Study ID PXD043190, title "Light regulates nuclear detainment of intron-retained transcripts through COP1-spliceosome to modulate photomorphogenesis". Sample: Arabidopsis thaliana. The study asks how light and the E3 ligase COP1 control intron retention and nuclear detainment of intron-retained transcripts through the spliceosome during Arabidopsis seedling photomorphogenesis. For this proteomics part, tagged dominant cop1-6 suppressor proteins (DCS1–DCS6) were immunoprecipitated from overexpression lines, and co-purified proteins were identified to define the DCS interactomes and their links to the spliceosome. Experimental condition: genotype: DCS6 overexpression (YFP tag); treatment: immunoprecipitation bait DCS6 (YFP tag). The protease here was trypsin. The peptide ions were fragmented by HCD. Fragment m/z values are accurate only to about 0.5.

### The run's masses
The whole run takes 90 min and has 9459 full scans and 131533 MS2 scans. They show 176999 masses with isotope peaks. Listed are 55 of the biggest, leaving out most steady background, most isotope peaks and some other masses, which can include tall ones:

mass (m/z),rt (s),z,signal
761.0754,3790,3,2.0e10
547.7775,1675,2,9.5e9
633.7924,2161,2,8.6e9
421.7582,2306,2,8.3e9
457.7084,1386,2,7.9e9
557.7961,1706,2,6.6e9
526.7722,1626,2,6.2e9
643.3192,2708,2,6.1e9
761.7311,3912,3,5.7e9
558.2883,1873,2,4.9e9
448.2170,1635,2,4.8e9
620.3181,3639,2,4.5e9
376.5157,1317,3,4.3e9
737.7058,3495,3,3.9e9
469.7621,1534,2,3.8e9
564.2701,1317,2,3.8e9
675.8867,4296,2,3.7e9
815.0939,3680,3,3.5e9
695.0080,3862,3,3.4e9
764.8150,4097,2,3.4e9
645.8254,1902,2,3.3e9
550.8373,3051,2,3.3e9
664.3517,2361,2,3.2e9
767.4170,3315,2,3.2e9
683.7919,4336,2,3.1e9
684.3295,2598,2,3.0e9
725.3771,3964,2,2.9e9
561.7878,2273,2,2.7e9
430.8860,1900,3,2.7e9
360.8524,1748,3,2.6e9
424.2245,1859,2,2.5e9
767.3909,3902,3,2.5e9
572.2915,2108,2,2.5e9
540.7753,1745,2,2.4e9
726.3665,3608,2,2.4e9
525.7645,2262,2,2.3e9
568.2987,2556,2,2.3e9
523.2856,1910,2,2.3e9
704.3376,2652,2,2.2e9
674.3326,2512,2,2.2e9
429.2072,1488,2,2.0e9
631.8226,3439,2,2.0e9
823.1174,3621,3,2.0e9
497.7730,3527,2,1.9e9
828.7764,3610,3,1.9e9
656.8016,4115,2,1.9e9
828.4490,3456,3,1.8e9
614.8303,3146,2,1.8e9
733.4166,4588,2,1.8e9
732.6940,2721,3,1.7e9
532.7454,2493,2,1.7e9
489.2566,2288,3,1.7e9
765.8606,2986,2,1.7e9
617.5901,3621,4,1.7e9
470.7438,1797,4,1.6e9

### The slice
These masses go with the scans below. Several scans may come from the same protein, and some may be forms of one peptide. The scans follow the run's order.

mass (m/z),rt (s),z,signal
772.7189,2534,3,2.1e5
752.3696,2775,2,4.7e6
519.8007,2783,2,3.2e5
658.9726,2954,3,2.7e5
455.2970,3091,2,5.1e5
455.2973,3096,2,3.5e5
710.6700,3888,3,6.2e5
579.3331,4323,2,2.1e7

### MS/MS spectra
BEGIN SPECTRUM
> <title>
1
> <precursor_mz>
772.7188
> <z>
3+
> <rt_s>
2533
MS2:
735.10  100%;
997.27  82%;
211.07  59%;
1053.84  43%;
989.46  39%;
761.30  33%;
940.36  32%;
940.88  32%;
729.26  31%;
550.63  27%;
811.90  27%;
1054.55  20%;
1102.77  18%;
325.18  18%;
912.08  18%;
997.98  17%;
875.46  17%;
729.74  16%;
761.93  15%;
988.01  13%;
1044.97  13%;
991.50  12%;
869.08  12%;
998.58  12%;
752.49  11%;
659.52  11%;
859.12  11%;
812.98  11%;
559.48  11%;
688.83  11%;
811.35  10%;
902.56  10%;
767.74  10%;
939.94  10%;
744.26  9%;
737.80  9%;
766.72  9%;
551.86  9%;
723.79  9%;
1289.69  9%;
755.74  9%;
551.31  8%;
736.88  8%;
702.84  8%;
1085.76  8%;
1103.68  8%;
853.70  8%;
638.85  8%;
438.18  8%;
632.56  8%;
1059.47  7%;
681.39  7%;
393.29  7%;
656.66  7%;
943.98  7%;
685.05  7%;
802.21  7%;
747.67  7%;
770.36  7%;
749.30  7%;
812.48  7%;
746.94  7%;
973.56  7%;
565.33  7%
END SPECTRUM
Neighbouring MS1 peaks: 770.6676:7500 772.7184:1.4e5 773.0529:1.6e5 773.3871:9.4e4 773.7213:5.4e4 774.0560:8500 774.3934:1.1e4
Annotated peaks: {"b2": 211.07, "y9²⁺": 559.48, "b6-NH3": 565.33, "y12²⁺": 688.83, "y20³⁺": 702.84, "y21³⁺": 735.10, "y14²⁺": 761.30, "precursor-H2O³⁺": 766.72, "y6-H2O": 770.36, "y15²⁺": 811.35, "y7": 875.46, "y17-H2O²⁺": 902.56, "y18²⁺": 939.94, "y19-H2O²⁺": 988.01, "y8": 989.46, "y19²⁺": 997.27, "y20²⁺": 1053.84, "b21²⁺": 1085.76, "y11": 1289.69}
Putative peptide: LPLNGSLTSGSGDQNSELRNEK (prob. 0.99)
From: Vacuolar protein sorting-associated protein 54, chloroplastic (VPS54, F4JT76)

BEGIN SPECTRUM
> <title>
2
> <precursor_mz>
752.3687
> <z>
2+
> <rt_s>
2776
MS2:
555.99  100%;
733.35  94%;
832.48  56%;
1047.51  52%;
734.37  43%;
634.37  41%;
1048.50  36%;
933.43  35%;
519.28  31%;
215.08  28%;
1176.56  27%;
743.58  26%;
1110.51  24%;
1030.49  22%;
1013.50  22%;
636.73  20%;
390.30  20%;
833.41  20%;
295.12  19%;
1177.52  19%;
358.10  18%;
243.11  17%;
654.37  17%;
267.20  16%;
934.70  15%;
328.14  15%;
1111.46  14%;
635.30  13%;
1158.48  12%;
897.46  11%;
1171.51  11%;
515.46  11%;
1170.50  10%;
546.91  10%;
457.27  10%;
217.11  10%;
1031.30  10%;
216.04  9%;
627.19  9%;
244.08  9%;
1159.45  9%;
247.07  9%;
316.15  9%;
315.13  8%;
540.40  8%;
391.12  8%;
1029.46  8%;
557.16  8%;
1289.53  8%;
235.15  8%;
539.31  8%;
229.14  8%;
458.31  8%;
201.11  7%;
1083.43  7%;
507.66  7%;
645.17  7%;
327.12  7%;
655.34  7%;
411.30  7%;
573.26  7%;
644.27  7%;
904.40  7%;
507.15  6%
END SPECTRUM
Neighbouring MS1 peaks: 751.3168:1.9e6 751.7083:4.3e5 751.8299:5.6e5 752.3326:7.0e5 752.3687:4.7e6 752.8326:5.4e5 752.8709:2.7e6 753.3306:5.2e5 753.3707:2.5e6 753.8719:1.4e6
Annotated peaks: {"b2": 215.08, "b3": 328.14, "y3": 390.30, "b4": 457.27, "y4": 519.28, "y5": 634.37, "y5 M+1": 635.30, "a6": 644.27, "b6-H2O": 654.37, "y6": 733.35, "y6 M+1": 734.37, "precursor-H2O²⁺": 743.58, "y7": 832.48, "y7 M+1": 833.41, "y8": 933.43, "y9-H2O": 1029.46, "y9-NH3": 1030.49, "y9-NH3 M+1": 1031.30, "y9": 1047.51, "y9 M+1": 1048.50, "y10": 1176.56, "y10 M+1": 1177.52, "y11": 1289.53}
Putative peptide: VDLENTVVDESQR (prob. 0.99)
From: Oxysterol-binding protein-related protein 1C (ORP1C, Q8L751)

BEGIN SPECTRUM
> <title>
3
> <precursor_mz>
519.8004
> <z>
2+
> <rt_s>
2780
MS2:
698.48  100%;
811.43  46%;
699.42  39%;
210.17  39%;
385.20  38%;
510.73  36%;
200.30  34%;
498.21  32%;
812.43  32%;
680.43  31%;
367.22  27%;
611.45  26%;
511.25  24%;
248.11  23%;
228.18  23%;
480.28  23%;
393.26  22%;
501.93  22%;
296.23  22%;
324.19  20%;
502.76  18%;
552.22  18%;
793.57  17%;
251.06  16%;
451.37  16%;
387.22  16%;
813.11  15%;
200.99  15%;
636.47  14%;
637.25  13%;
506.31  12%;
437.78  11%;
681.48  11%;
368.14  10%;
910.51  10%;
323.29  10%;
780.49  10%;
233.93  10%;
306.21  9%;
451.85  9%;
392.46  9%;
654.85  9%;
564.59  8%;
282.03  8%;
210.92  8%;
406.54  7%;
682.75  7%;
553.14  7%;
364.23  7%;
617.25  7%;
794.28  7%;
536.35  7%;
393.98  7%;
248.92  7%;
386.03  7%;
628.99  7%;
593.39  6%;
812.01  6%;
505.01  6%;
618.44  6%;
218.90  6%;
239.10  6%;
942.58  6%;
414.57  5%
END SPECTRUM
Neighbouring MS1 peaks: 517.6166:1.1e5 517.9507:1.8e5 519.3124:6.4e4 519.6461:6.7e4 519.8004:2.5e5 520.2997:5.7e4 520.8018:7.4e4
Annotated peaks: {"a2": 200.30, "b2-H2O": 210.17, "b2": 228.18, "y2": 248.11, "y5²⁺": 306.21, "b3-H2O": 323.29, "b3-NH3": 324.19, "y3-H2O": 367.22, "y3": 385.20, "y3 M+1": 386.03, "y4-H2O": 480.28, "y4": 498.21, "precursor-H2O²⁺": 510.73, "y5-H2O": 593.39, "y5": 611.45, "b6-H2O": 636.47, "y6": 698.48, "y6 M+1": 699.42, "y7": 811.43, "y8": 910.51}
Putative peptide: QVISIIHTQ (prob. 0.99)
From: Vacuolar protein sorting-associated protein 54, chloroplastic (VPS54, F4JT76)

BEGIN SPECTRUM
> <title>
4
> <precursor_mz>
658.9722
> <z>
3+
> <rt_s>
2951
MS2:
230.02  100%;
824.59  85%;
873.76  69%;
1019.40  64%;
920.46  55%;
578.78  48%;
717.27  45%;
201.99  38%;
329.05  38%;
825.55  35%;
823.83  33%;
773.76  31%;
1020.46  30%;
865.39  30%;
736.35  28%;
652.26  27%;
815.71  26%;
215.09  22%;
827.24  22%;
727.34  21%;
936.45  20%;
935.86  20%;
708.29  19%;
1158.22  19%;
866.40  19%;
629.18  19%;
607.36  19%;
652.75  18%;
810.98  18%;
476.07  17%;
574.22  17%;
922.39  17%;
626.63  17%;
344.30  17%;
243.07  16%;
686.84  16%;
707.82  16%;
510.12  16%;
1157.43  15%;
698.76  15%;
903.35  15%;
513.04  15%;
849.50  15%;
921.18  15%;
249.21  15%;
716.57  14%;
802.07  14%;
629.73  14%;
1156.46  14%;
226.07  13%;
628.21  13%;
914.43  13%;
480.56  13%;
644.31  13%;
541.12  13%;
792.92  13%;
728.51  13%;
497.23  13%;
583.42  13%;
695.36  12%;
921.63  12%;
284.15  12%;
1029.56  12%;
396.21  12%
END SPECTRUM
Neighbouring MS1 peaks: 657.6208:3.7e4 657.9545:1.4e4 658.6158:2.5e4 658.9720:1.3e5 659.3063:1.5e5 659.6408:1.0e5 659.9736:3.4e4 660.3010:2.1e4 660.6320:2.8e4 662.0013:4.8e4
Annotated peaks: {"a2": 201.99, "b2": 230.02, "b3": 329.05, "y10²⁺ or y14-H2O³⁺": 510.12, "y11²⁺": 578.78, "y12²⁺": 652.26, "y13²⁺": 717.27, "y14²⁺": 773.76, "y15²⁺": 823.83, "y16²⁺": 873.76, "y9": 920.46, "y10": 1019.40, "y10 M+1": 1020.46, "y11": 1156.46}
Putative peptide: NDVTLEFHVDDTAGANEK (prob. 0.99)
From: FACT complex subunit SSRP1 (SSRP1, Q05153)

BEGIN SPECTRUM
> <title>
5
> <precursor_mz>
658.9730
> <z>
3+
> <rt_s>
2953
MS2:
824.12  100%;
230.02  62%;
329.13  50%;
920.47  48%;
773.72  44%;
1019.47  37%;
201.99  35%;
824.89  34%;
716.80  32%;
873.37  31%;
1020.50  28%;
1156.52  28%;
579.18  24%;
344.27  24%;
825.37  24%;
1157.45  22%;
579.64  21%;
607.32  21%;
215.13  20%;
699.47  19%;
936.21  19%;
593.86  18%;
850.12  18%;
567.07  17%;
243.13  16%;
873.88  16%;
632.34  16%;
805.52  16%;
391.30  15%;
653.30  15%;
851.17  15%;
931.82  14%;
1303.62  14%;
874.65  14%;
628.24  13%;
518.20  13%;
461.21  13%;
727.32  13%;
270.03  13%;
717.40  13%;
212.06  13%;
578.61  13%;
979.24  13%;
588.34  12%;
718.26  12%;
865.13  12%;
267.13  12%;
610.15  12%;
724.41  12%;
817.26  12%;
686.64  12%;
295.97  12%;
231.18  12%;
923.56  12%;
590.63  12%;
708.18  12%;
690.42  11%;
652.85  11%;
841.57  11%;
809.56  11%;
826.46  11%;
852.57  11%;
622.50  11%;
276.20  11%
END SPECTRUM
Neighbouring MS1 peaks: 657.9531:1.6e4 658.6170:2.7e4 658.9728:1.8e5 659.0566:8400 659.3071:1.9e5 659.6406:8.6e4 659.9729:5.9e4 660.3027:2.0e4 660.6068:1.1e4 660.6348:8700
Same precursor as scan 4 and at about the same time. The peaks in common include scan 4's b3, y9, y10, y11, y13²⁺, y14²⁺, y15²⁺ and y16²⁺.
Annotated peaks: {"a2": 201.99, "b2-H2O": 212.06, "b2": 230.02, "y2": 276.20, "b3": 329.13, "y4": 461.21, "y5": 518.20, "precursor-H2O³⁺": 653.30, "y7": 690.42, "y13²⁺": 716.80, "y14²⁺": 773.72, "y15²⁺": 824.12, "b16-H2O²⁺": 841.57, "y16²⁺": 873.37, "y9": 920.47, "y10": 1019.47, "y10 M+1": 1020.50, "y11": 1156.52, "y11 M+1": 1157.45, "y12": 1303.62}
Putative peptide: NDVTLEFHVDDTAGANEK (prob. 0.99)
From: FACT complex subunit SSRP1 (SSRP1, Q05153)

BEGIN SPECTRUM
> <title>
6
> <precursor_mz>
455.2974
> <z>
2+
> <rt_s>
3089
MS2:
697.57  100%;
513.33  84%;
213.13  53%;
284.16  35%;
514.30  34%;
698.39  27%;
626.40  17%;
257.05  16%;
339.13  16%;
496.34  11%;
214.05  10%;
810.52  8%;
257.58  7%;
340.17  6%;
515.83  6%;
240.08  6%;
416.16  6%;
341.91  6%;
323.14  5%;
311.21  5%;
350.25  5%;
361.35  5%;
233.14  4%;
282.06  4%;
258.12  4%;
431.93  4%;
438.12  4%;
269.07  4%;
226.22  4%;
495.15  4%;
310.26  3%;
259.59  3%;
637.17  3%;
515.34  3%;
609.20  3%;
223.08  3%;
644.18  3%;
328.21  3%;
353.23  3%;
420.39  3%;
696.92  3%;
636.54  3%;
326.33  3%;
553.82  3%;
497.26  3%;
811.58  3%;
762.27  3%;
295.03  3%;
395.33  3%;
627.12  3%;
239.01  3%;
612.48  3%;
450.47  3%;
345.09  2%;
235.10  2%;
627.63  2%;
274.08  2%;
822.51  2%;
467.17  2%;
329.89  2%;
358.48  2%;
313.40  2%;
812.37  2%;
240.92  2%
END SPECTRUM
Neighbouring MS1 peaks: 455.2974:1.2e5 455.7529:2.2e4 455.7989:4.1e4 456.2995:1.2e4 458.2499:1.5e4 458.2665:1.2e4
Annotated peaks: {"b2": 213.13, "y5²⁺ or y2-NH3": 257.05, "b3": 284.16, "y3-NH3": 328.21, "y4": 416.16, "y5-NH3": 496.34, "y5-NH3 M+1": 497.26, "y5": 513.33, "y5 M+1": 514.30, "y6": 626.40, "y7": 697.57, "y7 M+1": 698.39, "y8": 810.52, "y8 M+1": 811.58}
Putative peptide: VLALPAAVR (prob. 0.99)
From: Oxysterol-binding protein-related protein 1C (ORP1C, Q8L751)

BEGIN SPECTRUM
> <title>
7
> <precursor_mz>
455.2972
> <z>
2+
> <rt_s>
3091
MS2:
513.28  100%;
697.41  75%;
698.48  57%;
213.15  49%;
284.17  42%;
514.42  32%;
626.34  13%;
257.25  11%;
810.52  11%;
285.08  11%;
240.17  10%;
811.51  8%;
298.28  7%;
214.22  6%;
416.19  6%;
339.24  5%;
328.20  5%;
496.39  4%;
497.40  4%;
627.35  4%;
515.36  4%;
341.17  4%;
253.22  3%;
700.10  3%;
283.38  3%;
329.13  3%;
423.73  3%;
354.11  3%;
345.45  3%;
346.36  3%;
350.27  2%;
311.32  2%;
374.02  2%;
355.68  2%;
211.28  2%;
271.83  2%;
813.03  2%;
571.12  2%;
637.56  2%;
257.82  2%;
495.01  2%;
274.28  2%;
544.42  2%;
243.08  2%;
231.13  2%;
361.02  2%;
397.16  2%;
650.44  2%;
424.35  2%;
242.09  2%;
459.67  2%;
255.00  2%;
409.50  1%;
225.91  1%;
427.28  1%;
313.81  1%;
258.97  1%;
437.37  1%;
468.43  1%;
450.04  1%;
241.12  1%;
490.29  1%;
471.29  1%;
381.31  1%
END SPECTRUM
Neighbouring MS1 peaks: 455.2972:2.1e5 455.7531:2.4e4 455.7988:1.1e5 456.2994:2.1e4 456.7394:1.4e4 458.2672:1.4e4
The same precursor as scan 6 and at about the same time. The peaks in common include that scan's b2, b3, y4, y5, y6, y7 and y8.
Annotated peaks: {"b2": 213.15, "y5²⁺": 257.25, "b3": 284.17, "y3-NH3": 328.20, "y4": 416.19, "y5": 513.28, "y5 M+1": 514.42, "y6": 626.34, "y6 M+1": 627.35, "y7": 697.41, "y8": 810.52}
Putative peptide: VLALPAAVR (prob. 0.99)
From: Oxysterol-binding protein-related protein 1C (ORP1C, Q8L751)

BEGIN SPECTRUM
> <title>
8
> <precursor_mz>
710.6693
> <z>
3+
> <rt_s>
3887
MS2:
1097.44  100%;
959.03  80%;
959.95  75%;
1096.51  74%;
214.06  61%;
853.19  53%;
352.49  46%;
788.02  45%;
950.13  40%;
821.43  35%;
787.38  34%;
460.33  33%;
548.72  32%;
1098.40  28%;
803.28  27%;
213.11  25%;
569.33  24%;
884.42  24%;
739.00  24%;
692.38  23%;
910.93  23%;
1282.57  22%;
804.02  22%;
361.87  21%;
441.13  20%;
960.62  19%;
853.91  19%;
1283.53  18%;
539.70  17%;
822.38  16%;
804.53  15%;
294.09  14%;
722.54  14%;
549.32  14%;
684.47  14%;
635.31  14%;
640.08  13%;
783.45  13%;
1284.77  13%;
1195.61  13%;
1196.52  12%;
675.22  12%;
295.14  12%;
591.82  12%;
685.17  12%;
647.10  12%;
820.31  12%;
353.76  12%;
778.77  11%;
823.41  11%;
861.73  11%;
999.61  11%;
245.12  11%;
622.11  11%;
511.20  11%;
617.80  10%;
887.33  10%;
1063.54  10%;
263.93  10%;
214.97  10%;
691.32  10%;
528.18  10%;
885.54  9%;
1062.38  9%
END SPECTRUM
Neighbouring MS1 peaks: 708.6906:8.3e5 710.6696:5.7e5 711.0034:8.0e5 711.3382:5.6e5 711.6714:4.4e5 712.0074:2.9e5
Annotated peaks: {"b2": 214.06, "y2 or b3-NH3": 294.09, "y3": 441.13, "y9²⁺": 548.72, "y4": 569.33, "y13²⁺": 739.00, "y6": 783.45, "y14²⁺": 787.38, "a8": 820.31, "y15²⁺": 853.19, "y7": 884.42, "y7 M+1": 885.54, "y17²⁺": 959.03, "y18-H2O²⁺ or y8": 999.61, "y9": 1096.51, "y10": 1195.61, "y10 M+1": 1196.52, "y11": 1282.57, "y11 M+1": 1283.53}
Putative peptide: NVPDMPGHSVPDTVDQFFK (prob. 0.99)
From: Hyperosmolality-gated Ca2+ permeable channel 1.8 (OSCA1.8, Q9FVQ5)

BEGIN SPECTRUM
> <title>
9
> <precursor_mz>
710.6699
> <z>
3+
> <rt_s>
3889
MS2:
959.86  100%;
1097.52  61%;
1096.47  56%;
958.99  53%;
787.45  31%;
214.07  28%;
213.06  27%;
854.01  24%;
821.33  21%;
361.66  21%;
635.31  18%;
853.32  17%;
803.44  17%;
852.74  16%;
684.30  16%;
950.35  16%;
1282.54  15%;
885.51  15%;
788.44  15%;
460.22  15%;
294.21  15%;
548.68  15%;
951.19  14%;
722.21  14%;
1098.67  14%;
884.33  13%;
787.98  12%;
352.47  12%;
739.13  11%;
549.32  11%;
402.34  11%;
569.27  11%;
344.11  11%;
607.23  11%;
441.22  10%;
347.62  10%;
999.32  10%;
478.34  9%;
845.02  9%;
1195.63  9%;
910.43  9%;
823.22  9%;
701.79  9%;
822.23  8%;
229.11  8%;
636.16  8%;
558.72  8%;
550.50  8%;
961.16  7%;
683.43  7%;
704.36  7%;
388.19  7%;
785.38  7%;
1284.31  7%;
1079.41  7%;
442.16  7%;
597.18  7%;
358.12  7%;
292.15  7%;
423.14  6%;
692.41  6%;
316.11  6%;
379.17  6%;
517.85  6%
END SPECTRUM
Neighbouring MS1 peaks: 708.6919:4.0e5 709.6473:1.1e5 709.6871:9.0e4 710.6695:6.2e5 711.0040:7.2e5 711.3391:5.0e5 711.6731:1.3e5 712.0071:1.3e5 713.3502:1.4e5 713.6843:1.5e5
The same precursor as scan 8 and at about the same time. The peaks in common include that scan's y9, y9²⁺, y10, y11, y13²⁺, y14²⁺, y15²⁺ and y17²⁺.
Annotated peaks: {"b2": 214.07, "y2": 294.21, "y3-H2O": 423.14, "y3": 441.22, "b10²⁺": 517.85, "y9²⁺": 548.68, "y4": 569.27, "y5": 684.30, "y13²⁺": 739.13, "y14²⁺": 787.45, "y15²⁺": 853.32, "y7": 884.33, "y17²⁺": 958.99, "y9-NH3": 1079.41, "y9": 1096.47, "y10": 1195.63, "y11": 1282.54}
Putative peptide: NVPDMPGHSVPDTVDQFFK (prob. 0.99)
From: Hyperosmolality-gated Ca2+ permeable channel 1.8 (OSCA1.8, Q9FVQ5)

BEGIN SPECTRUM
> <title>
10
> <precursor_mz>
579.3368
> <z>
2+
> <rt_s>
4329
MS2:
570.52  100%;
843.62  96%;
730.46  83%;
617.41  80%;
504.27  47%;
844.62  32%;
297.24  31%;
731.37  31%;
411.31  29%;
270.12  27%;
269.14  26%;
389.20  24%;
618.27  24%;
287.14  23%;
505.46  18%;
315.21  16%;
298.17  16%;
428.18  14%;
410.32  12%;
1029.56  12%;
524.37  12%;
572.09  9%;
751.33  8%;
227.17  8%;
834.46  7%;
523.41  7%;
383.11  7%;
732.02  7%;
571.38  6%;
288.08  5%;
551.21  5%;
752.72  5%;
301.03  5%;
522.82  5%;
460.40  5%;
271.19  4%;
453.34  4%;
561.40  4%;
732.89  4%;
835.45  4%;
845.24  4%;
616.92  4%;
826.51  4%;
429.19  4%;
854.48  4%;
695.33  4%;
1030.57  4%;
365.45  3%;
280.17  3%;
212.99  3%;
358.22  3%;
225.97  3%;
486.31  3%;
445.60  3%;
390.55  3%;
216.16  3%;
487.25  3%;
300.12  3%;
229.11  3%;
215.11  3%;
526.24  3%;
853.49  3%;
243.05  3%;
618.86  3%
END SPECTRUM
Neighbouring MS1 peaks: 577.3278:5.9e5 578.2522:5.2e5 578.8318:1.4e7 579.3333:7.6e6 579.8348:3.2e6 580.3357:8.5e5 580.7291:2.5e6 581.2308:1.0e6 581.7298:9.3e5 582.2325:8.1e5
Annotated peaks: {"y2-H2O": 270.12, "a2": 287.14, "b2-H2O": 297.24, "b2": 315.21, "y3": 389.20, "b3-H2O": 410.32, "b3-NH3": 411.31, "b3": 428.18, "b3 M+1": 429.19, "y4-H2O": 486.31, "y4": 504.27, "y4 M+1": 505.46, "b4-H2O": 523.41, "b4-NH3": 524.37, "precursor-H2O²⁺": 570.52, "y5": 617.41, "y5 M+1": 618.27, "y6": 730.46, "y6 M+1": 731.37, "b6-H2O": 751.33, "y7-NH3": 826.51, "y7": 843.62, "y7 M+1": 844.62, "b7-NH3": 853.49, "y8": 1029.56, "y8 M+1": 1030.57}
Putative peptide: QWLLIDTLR (prob. 0.99)
From: Oxysterol-binding protein-related protein 1C (ORP1C, Q8L751) (or a close relative)

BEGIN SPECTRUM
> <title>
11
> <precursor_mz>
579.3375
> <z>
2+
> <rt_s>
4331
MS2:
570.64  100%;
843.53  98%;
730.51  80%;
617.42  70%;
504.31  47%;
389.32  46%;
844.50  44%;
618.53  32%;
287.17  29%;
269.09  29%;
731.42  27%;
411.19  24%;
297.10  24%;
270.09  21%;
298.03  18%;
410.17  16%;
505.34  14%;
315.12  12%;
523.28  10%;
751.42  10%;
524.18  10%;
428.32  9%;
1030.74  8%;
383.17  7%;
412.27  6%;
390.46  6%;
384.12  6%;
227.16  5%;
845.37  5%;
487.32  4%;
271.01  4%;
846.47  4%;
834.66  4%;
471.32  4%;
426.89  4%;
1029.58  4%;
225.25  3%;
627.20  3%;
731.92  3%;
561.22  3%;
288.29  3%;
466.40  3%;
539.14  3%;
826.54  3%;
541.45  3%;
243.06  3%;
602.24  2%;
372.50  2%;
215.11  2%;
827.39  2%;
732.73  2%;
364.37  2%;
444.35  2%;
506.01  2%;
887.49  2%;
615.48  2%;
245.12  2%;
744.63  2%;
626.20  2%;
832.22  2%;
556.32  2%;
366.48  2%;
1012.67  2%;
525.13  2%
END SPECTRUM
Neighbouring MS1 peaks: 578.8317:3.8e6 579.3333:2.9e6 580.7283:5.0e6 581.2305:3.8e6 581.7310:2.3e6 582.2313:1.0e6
The same precursor as scan 10 and at about the same time. The peaks in common include that scan's b2, b3, y3, y4, y5, y6, y7 and y8.
Annotated peaks: {"a2": 287.17, "y2": 288.29, "b2-H2O": 297.10, "b2": 315.12, "y3": 389.32, "y3 M+1": 390.46, "b3-H2O": 410.17, "b3-NH3": 411.19, "b3-NH3 M+1": 412.27, "b3": 428.32, "y4-NH3": 487.32, "y4": 504.31, "y4 M+1": 505.34, "b4-H2O": 523.28, "b4": 541.45, "precursor-H2O²⁺": 570.64, "y5": 617.42, "y5 M+1": 618.53, "y6": 730.51, "y6 M+1": 731.42, "b6-H2O": 751.42, "y7-NH3": 826.54, "y7": 843.53, "y7 M+1": 844.50, "y8-NH3": 1012.67, "y8": 1029.58}
Putative peptide: QWLLIDTLR (prob. 0.99)
From: Oxysterol-binding protein-related protein 1C (ORP1C, Q8L751) (or a close relative)

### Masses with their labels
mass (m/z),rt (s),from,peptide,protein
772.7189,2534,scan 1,LPLNGSLTSGSGDQNSELRNEK,VPS54
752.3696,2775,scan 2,VDLENTVVDESQR,ORP1C
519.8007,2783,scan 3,QVISIIHTQ,VPS54
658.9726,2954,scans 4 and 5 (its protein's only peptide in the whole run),NDVTLEFHVDDTAGANEK,SSRP1 (rests on one peptide)
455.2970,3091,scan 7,VLALPAAVR,ORP1C
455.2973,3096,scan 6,VLALPAAVR,ORP1C
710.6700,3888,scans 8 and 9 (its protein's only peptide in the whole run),NVPDMPGHSVPDTVDQFFK,OSCA1.8 (rests on one peptide)
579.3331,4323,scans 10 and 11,QWLLIDTLR,ORP1C (or a close relative)

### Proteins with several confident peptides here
- Scans 1 and 3: 2 peptides of Vacuolar protein sorting-associated protein 54, chloroplastic (VPS54, F4JT76). These scans cover residues 696-717 and 960-968 of its 1034 residues.
- Scans 2, 6, 7, 10 and 11: 3 peptides of Oxysterol-binding protein-related protein 1C (ORP1C, Q8L751). These scans cover residues 82-90, 298-306 and 313-325 of its 814 residues. 1 of the peptides could also come from a close relative.